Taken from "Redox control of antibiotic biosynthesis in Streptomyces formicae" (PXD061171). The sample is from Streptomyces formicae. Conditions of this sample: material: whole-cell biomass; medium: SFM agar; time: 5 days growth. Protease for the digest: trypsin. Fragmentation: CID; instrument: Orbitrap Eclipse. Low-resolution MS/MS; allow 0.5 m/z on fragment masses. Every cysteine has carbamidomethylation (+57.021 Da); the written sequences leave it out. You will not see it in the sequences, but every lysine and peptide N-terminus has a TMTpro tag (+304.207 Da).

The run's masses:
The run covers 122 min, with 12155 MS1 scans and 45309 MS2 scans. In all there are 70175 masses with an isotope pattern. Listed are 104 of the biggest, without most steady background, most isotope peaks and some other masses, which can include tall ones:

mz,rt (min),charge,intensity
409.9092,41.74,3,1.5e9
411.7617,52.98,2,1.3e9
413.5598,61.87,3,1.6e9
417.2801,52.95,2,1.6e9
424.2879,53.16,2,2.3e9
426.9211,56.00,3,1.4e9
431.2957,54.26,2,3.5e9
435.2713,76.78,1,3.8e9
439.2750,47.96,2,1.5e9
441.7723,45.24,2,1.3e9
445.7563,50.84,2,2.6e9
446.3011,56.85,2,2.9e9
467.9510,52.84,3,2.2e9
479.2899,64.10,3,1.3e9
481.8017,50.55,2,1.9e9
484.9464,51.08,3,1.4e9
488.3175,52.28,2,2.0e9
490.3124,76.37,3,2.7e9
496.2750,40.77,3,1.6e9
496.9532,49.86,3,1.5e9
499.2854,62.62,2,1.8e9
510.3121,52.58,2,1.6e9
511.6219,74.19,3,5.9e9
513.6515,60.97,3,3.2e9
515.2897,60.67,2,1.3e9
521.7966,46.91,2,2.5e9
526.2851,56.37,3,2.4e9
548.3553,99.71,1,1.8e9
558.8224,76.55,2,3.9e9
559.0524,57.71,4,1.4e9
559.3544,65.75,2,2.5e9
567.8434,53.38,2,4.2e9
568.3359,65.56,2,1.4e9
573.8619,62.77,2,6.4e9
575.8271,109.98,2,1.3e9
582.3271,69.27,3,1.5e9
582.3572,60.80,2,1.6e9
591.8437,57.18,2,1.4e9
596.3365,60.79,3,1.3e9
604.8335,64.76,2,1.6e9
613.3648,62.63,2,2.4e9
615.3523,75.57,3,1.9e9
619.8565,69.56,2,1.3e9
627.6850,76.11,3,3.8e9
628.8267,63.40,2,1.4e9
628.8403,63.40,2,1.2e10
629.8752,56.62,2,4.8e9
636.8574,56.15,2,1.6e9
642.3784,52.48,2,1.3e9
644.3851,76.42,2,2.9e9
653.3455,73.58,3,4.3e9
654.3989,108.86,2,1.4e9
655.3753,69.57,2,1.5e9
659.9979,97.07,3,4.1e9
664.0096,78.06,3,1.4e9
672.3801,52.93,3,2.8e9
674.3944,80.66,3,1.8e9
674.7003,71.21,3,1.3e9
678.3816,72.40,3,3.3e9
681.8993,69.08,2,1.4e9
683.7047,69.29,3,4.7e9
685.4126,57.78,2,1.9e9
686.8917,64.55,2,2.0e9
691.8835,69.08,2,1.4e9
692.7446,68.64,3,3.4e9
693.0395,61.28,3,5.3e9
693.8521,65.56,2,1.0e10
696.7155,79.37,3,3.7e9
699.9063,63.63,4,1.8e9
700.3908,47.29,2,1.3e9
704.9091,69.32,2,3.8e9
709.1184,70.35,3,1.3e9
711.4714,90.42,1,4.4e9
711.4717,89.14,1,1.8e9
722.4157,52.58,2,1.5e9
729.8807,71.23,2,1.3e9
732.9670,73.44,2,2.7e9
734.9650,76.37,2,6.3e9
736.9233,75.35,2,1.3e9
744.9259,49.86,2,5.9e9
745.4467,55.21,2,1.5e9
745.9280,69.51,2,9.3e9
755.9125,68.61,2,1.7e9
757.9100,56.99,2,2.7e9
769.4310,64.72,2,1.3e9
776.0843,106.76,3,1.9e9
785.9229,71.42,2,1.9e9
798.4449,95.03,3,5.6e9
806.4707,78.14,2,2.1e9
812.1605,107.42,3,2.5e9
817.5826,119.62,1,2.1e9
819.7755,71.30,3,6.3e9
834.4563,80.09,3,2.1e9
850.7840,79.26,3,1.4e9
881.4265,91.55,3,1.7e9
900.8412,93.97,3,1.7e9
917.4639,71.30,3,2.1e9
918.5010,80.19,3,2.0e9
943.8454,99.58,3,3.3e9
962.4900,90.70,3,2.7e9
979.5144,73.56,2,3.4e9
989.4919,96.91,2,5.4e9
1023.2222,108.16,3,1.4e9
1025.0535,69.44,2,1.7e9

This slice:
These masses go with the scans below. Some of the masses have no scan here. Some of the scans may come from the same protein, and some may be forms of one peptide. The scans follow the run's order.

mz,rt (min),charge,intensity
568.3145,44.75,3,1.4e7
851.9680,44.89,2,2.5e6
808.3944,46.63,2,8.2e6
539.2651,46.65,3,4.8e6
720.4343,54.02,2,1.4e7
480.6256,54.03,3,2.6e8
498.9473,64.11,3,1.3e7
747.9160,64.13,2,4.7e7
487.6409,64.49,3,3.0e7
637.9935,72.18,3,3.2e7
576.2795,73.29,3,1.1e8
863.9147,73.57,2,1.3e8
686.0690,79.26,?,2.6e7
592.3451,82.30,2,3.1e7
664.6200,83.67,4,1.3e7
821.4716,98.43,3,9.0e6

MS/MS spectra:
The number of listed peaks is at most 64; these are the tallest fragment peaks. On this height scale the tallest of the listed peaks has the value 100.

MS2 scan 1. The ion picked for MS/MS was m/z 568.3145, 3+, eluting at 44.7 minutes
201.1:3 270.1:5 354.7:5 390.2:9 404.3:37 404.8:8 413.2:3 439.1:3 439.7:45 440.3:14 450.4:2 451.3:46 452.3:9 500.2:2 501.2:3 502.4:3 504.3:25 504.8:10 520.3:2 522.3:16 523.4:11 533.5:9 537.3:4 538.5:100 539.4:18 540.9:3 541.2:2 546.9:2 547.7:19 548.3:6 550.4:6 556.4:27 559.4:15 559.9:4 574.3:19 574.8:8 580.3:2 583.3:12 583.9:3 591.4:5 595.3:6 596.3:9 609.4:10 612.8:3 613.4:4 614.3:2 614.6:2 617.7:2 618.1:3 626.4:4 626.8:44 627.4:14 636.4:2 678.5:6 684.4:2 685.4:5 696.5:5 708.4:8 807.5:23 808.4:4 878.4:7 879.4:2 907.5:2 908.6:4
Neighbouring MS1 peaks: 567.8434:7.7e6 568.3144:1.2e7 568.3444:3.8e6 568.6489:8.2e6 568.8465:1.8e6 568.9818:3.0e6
Matched peaks:
- y1 +K, 451.3
- y2 +S, 538.5
- y3 +A, 609.4
- y4 +S, 696.5
- y5 2+ +E, 413.2
- b3 +AGM[Oxidation], 580.3
- b4 +Q, 708.4
- b5 +V, 807.5
- b5 2+, 404.3
- b6 2+ +A, 439.7
- b7 2+ +E, 504.3
- b8 2+ +S, 547.7
- b9 2+ +A, 583.3
- b10 2+ +S, 626.8
- y2-H2O, 520.3
- y3-H2O, 591.4
- y4-H2O, 678.5
- b9-H2O 2+, 574.3
- y1 M+1, 452.3
- y2 M+1, 539.4
Ranking:
#1 AGM[Oxidation]QVAESASK | 99%

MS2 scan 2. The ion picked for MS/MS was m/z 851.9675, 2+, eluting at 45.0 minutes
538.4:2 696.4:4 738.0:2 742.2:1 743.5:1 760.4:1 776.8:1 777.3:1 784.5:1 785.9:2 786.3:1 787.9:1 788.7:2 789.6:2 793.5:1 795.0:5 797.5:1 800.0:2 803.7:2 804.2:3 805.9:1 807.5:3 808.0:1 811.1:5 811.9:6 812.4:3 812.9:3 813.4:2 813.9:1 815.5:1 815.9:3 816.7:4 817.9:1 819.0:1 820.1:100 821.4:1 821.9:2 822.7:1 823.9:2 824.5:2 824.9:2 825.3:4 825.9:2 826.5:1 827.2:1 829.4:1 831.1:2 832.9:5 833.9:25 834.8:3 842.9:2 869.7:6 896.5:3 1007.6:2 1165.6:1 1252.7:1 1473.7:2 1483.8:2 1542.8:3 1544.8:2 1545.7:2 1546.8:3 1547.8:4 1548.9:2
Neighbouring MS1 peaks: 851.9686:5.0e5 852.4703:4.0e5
Matched peaks:
- y4, 696.4
- y5 +E, 825.3
- y6 +A, 896.5
- b7, 1007.6
- precursor-H2O 2+, 842.9
Ranking:
#1 AGM[Oxidation]QVAESASK | 90%

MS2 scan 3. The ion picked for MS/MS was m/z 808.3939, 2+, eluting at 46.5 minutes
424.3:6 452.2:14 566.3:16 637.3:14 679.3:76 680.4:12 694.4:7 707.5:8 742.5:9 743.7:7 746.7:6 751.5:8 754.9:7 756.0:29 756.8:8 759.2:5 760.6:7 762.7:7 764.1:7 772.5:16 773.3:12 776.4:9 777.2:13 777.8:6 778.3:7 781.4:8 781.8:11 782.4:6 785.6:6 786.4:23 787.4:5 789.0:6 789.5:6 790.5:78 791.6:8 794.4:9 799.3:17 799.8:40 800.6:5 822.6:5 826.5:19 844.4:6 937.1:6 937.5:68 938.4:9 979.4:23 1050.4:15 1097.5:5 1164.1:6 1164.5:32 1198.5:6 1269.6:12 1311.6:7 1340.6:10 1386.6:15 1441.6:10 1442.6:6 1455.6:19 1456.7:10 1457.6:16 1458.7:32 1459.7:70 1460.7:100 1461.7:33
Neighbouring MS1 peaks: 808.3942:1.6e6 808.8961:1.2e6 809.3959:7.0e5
Matched peaks:
- y6, 679.3
- y9 +GQD, 979.4
- y10 +A, 1050.4
- y11 +N, 1164.5
- b1 +F, 452.2
- b2 +N, 566.3
- b3 +A, 637.3
- b4 +G, 694.4
- b6 +QD, 937.5
- b7 +C, 1097.5
- b8 +T, 1198.5
- b9 +A, 1269.6
- b10 +A, 1340.6
- b11 +T, 1441.6
- y7-H2O, 776.4
- a1, 424.3
- y7 or a5, 794.4
- precursor-H2O 2+, 799.8
- y6 M+1, 680.4
- b6 M+1, 938.4
- b11 M+1, 1442.6
Ranking:
#1 FNAGQDCTAATR | 99%

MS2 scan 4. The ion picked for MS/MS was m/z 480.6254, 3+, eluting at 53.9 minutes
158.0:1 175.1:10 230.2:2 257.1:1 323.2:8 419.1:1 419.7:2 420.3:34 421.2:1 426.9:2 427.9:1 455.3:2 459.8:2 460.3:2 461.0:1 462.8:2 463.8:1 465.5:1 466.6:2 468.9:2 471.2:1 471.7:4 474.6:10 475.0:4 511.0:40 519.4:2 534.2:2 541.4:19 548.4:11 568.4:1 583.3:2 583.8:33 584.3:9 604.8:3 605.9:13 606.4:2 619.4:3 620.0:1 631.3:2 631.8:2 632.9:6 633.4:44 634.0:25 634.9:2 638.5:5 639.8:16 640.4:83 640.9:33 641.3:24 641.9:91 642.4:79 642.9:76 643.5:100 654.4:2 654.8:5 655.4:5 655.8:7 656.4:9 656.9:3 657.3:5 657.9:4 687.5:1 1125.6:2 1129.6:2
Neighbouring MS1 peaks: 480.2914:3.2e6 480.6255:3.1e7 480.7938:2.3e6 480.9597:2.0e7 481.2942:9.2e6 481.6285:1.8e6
Matched peaks:
- y1 +R, 175.1
- y6 2+, 511.0
- b1 +D, 420.3
- b3 2+ +KG, 455.3
- b4 2+ +W, 548.4
- b5 2+ +A, 583.8
- b6 2+ +V, 633.4
- precursor-H2O 3+, 474.6
- b1 M+1, 421.2
Ranking:
#1 DKGWAVR | 95%

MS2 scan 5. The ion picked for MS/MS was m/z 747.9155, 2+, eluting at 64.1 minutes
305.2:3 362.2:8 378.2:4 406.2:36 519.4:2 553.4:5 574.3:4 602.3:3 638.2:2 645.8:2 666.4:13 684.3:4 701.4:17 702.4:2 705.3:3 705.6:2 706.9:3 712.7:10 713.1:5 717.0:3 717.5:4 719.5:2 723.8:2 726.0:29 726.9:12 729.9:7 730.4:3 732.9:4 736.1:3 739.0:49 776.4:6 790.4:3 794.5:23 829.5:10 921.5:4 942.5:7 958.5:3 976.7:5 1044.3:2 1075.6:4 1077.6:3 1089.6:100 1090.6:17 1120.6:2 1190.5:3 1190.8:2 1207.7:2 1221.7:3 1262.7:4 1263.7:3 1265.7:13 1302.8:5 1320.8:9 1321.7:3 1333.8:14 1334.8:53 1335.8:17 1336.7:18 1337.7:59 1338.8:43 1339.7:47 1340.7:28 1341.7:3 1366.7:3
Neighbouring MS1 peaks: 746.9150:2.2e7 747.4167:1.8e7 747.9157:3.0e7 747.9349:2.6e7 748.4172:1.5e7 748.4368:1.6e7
Matched peaks:
- y5, 519.4
- y7 +SI, 719.5
- y8 +A, 790.4
- y9 +M, 921.5
- y11 +PA, 1089.6
- b1 +T, 406.2
- b3 +PA, 574.3
- b4 +M, 705.3
- b5 +A, 776.4
- b7 +SI, 976.7
- b8 +T, 1077.6
- b10 +GS, 1221.7
- b11 +V, 1320.8
- y7-H2O, 701.4
- b7-H2O, 958.5
- b11-H2O, 1302.8
- a1, 378.2
- precursor-H2O 2+, 739.0
- y11 M+1, 1090.6
- b11 M+1, 1321.7
Ranking:
#1 TPAMASITGSVR | 99%

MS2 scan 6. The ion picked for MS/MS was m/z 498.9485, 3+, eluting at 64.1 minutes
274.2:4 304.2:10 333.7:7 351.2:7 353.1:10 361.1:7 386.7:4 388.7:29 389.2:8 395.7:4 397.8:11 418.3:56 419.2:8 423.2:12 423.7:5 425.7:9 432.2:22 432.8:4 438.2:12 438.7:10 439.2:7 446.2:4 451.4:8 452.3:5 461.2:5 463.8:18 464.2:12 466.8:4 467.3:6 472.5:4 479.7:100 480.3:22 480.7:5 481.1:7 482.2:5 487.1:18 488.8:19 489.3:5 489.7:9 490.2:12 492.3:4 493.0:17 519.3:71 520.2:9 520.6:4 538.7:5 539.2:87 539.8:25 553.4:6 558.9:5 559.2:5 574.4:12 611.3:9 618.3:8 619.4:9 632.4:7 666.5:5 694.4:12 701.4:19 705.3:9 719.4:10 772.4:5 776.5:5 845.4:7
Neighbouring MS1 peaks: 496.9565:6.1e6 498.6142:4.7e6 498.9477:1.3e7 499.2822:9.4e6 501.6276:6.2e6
Same neutral mass as scan 5, in a different charge state and at about the same time. Recurring here: that scan's b3, b4, b5, y5 and y7.
Matched peaks:
- y2 +VR, 274.2
- y3 +S, 361.1
- y4 +G, 418.3
- y5 +T, 519.3
- y6 +I, 632.4
- y7 +S, 719.4
- y8 2+ +A, 395.7
- y9 2+ +M, 461.2
- b3 +TPA, 574.4
- b4 +M, 705.3
- b5 +A, 776.5
- b6 2+ +S, 432.2
- b7 2+ +I, 488.8
- b8 2+ +T, 539.2
- b10 2+ +GS, 611.3
- b7-H2O 2+, 479.7
- precursor-H2O 3+, 493.0
- y4 M+1, 419.2
- y5 M+1, 520.2
Ranking:
#1 TPAMASITGSVR | 99%

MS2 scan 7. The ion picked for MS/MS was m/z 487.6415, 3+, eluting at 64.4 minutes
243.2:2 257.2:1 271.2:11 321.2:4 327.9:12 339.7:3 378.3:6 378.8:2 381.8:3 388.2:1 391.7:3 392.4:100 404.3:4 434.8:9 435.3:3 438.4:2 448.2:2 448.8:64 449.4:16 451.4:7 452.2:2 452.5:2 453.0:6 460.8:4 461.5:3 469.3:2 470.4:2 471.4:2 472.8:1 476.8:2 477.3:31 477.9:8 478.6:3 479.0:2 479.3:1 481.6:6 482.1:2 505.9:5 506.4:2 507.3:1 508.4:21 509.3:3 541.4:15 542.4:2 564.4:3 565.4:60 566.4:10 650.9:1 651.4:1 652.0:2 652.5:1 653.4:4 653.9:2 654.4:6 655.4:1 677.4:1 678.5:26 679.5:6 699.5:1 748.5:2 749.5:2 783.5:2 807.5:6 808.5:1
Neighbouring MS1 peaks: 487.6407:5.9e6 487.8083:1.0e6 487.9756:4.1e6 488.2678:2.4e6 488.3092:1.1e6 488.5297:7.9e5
Matched peaks:
- y1 +K, 451.4
- y2 +G, 508.4
- y3 +G, 565.4
- y4 +L, 678.5
- y4 2+, 339.7
- y5 +E, 807.5
- y6 2+ +L, 460.8
- b2 +VH, 541.4
- b2 2+, 271.2
- b3 +L, 654.4
- b3 2+, 327.9
- b4 +E, 783.5
- b4 2+, 392.4
- b5 2+ +L, 448.8
- b6 2+ +G, 477.3
- b7 2+ +G, 505.9
- y1 M+1, 452.2
- y2 M+1, 509.3
- b2 M+1, 542.4
- y3 M+1, 566.4
- b3 M+1, 655.4
- y4 M+1, 679.5
- y5 M+1, 808.5
Ranking:
#1 VHLELGGK | 99%

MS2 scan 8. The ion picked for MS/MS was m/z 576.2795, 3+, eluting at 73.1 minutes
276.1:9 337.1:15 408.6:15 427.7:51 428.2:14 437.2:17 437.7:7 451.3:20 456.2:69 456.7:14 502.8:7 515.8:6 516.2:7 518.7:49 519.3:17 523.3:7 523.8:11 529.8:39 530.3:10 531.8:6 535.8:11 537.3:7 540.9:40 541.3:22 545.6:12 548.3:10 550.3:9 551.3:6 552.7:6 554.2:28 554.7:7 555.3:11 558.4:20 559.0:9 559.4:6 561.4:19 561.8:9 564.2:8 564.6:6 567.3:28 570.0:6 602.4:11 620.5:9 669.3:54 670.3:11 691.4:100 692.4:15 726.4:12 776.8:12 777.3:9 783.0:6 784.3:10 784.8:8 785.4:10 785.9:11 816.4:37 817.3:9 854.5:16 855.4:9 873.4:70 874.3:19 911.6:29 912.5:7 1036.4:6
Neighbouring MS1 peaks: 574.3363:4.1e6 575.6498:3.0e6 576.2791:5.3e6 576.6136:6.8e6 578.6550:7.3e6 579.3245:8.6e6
Matched peaks:
- y2 +TR, 276.1
- y5 +DDY, 669.3
- y6 +F, 816.4
- y6 2+, 408.6
- y7 +G, 873.4
- y7 2+, 437.2
- y8 +Y, 1036.4
- y8 2+, 518.7
- y9 2+ +A, 554.7
- b3 +DLS, 620.5
- b4 +A, 691.4
- b5 +Y, 854.5
- b5 2+, 427.7
- b6 +G, 911.6
- b6 2+, 456.2
- b7 2+ +F, 529.8
- b10 2+ +DDY, 726.4
- b11 2+ +T, 776.8
- y4-NH3, 537.3
- b3-H2O, 602.4
- y5 M+1, 670.3
- b4 M+1, 692.4
- y6 M+1, 817.3
- b5 M+1, 855.4
- y7 M+1, 874.3
- b6 M+1, 912.5
Ranking:
#1 DLSAYGFDDYTR | 99%

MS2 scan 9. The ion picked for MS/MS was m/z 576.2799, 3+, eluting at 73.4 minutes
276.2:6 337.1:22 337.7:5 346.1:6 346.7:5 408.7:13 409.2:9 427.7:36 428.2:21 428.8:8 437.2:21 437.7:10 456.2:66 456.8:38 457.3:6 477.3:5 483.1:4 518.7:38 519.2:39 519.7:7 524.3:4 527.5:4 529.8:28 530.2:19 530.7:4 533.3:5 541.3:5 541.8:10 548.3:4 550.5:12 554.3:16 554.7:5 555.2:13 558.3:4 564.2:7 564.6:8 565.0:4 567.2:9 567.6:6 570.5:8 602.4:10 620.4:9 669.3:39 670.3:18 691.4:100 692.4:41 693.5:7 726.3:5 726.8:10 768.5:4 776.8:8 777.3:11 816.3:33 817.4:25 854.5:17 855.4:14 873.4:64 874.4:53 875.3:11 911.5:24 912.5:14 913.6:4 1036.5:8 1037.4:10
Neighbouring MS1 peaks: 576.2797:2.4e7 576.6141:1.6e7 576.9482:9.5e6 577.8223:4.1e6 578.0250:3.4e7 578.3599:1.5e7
Same precursor as scan 8 and at about the same time. The peaks in common include scan 8's y2, y5, y6, y6 2+, y7, y7 2+, y8 and y8 2+.
Matched peaks:
- y2 +TR, 276.2
- y4 +DY, 554.3
- y5 +D, 669.3
- y6 +F, 816.3
- y6 2+, 408.7
- y7 +G, 873.4
- y7 2+, 437.2
- y8 +Y, 1036.5
- y8 2+, 518.7
- b2 +DL, 533.3
- b3 +S, 620.4
- b4 +A, 691.4
- b5 +Y, 854.5
- b6 +G, 911.5
- b6 2+, 456.2
- b7 2+ +F, 529.8
- b10 2+ +DDY, 726.3
- b11 2+ +T, 777.3
- b3-H2O, 602.4
- precursor-H2O 3+, 570.5
- y5 M+1, 670.3
- b4 M+1, 692.4
- b6 M+1, 912.5
Ranking:
#1 DLSAYGFDDYTR | 99%

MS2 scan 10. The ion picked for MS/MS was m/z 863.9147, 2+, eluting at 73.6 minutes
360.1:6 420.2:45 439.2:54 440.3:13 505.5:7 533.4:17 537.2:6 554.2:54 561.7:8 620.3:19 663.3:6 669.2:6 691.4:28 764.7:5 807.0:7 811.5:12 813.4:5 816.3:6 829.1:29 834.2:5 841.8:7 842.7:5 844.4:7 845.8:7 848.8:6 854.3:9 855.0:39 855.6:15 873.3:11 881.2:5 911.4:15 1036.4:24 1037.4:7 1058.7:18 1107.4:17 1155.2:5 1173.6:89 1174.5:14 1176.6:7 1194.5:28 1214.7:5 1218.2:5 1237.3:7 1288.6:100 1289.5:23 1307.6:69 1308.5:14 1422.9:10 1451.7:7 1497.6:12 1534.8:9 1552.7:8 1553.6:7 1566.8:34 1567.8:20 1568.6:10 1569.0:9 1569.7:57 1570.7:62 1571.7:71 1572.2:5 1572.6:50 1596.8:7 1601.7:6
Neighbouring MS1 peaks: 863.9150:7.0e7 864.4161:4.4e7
The same neutral mass as scan 8, in a different charge state and at about the same time. Recurring here: that scan's b3, b4, b5, b6, y5, y6, y7 and y8.
Matched peaks:
- y3 +YTR, 439.2
- y4 +D, 554.2
- y5 +D, 669.2
- y6 +F, 816.3
- y7 +G, 873.3
- y8 +Y, 1036.4
- y9 +A, 1107.4
- y10 +S, 1194.5
- y11 +L, 1307.6
- b1 +D, 420.2
- b2 +L, 533.4
- b3 +S, 620.3
- b4 +A, 691.4
- b5 +Y, 854.3
- b6 +G, 911.4
- b7 +F, 1058.7
- b8 +D, 1173.6
- b9 +D, 1288.6
- b10 +Y, 1451.7
- b11 +T, 1552.7
- y4-NH3, 537.2
- y10-H2O, 1176.6
- b11-H2O, 1534.8
- a4, 663.3
- precursor-H2O 2+, 855.0
- y3 M+1, 440.3
- y8 M+1, 1037.4
- b8 M+1, 1174.5
- b9 M+1, 1289.5
- y11 M+1, 1308.5
- b11 M+1, 1553.6
Ranking:
#1 DLSAYGFDDYTR | 99%

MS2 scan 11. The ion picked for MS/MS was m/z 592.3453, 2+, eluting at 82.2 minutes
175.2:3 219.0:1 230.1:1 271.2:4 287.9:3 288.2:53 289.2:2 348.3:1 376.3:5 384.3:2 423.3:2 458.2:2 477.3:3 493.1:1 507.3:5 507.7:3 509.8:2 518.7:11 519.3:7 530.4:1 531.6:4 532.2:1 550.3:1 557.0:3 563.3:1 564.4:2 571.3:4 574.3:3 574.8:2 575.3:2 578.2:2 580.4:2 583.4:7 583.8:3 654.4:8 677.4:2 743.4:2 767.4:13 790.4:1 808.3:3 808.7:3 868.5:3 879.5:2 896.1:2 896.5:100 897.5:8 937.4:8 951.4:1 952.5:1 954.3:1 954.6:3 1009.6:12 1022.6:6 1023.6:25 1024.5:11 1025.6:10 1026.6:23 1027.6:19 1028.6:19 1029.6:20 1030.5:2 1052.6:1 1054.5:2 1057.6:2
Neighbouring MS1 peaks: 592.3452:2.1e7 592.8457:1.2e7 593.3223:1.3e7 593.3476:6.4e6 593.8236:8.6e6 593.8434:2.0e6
Matched peaks:
- y1 +R, 175.2
- y2 +L, 288.2
- y5 +FIE, 677.4
- y6 +M, 808.3
- b1 +A, 376.3
- b2 +M, 507.3
- b3 +F, 654.4
- b4 +I, 767.4
- b5 +E, 896.5
- b6 +L, 1009.6
- y2-NH3, 271.2
- a5, 868.5
- precursor-H2O 2+, 583.4
- b5 M+1, 897.5
Ranking:
#1 AMFIELR | 99%

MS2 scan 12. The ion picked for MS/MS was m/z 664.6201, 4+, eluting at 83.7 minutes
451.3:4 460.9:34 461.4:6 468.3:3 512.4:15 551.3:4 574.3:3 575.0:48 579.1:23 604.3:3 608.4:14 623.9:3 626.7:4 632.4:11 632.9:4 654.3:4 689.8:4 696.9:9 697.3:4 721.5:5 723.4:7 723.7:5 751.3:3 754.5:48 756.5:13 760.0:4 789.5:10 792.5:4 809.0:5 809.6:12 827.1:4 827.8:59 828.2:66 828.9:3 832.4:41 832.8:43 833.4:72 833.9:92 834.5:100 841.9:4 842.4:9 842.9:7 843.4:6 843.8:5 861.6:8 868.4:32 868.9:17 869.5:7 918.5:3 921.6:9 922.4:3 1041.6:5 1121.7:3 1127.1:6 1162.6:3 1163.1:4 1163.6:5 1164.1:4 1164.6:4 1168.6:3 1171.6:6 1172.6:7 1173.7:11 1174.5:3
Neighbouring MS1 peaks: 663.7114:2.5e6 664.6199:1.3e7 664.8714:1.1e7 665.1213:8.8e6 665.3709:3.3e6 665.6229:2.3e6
Matched peaks:
- y7 2+, 575.0
- y8 2+ +D, 632.4
- y10 3+ +RD, 512.4
- y11 2+ +E, 832.8
- y12 3+ +A, 579.1
- b2 +VG, 461.4
- b3 +F, 608.4
- b4 +L, 721.5
- b5 +A, 792.5
- b6 +E, 921.6
- b8 +AE, 1121.7
- b10 2+ +RD, 696.9
- b11 2+ +D, 754.5
- b13 2+ +LD, 868.9
- b15 3+ +KV, 756.5
- b16 3+ +V, 789.5
- b17 3+ +D, 828.2
- b6 M+1, 922.4
Ranking:
#1 VGFLAEAERDDLDKVVDR | 99%

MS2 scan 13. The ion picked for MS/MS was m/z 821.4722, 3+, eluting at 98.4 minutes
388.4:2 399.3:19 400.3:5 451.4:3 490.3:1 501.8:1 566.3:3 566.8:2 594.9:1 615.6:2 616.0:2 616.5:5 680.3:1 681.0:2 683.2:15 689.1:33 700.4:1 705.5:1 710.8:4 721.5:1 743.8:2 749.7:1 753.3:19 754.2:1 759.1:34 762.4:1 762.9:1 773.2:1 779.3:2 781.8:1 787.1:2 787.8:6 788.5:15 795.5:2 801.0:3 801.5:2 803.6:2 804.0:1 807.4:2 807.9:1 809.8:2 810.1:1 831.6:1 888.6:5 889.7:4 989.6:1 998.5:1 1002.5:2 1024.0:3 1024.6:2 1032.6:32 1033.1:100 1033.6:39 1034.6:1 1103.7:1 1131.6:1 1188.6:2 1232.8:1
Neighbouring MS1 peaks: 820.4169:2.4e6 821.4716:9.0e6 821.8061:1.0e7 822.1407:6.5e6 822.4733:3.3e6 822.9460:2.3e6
Matched peaks:
- y4, 399.3
- y6 +GK, 888.6
- b8 2+, 566.3
- b12 2+, 787.8
- b14 2+ +GK, 1033.1
- y4 M+1, 400.3
Ranking:
#1 AEELIAAEVENTGKPIGL | 90%

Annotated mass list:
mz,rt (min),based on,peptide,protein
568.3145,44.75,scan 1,AGM[Oxidation]QVAESASK,4-aminobutyraldehyde dehydrogenase (A0A291QGJ3)
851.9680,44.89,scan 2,AGM[Oxidation]QVAESASK,4-aminobutyraldehyde dehydrogenase (A0A291QGJ3)
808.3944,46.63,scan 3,FNAGQDCTAATR,4-aminobutyraldehyde dehydrogenase (A0A291QGJ3)
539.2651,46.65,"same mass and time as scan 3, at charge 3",FNAGQDCTAATR,4-aminobutyraldehyde dehydrogenase (A0A291QGJ3)
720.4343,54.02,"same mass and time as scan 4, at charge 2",DKGWAVR,RNA polymerase sigma factor (A0A291QFA0)
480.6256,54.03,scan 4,DKGWAVR,RNA polymerase sigma factor (A0A291QFA0)
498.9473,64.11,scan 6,TPAMASITGSVR,4-aminobutyraldehyde dehydrogenase (A0A291QGJ3)
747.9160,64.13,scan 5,TPAMASITGSVR,4-aminobutyraldehyde dehydrogenase (A0A291QGJ3)
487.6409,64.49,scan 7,VHLELGGK,4-aminobutyraldehyde dehydrogenase (A0A291QGJ3)
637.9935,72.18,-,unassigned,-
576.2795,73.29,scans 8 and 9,DLSAYGFDDYTR,4-aminobutyraldehyde dehydrogenase (A0A291QGJ3)
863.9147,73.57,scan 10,DLSAYGFDDYTR,4-aminobutyraldehyde dehydrogenase (A0A291QGJ3)
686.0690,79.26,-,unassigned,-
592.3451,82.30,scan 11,AMFIELR,RNA polymerase sigma factor (A0A291QFA0)
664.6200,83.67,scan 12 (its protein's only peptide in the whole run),VGFLAEAERDDLDKVVDR,nadK (rests on one peptide)
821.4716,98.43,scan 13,AEELIAAEVENTGKPIGL,4-aminobutyraldehyde dehydrogenase (A0A291QGJ3)

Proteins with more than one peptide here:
- Scans 1, 2, 3, 5, 6, 7, 8, 9, 10 and 13: 6 peptides of 4-aminobutyraldehyde dehydrogenase (KY5_5811, A0A291QGJ3). These scans cover residues 84-101, 221-243, 248-255, 279-290 and 458-469 of its 479 residues.
- Scans 4 and 11: 2 peptides of RNA polymerase sigma factor (KY5_5371c, A0A291QFA0). These scans cover residues 73-79 and 161-167 of its 315 residues.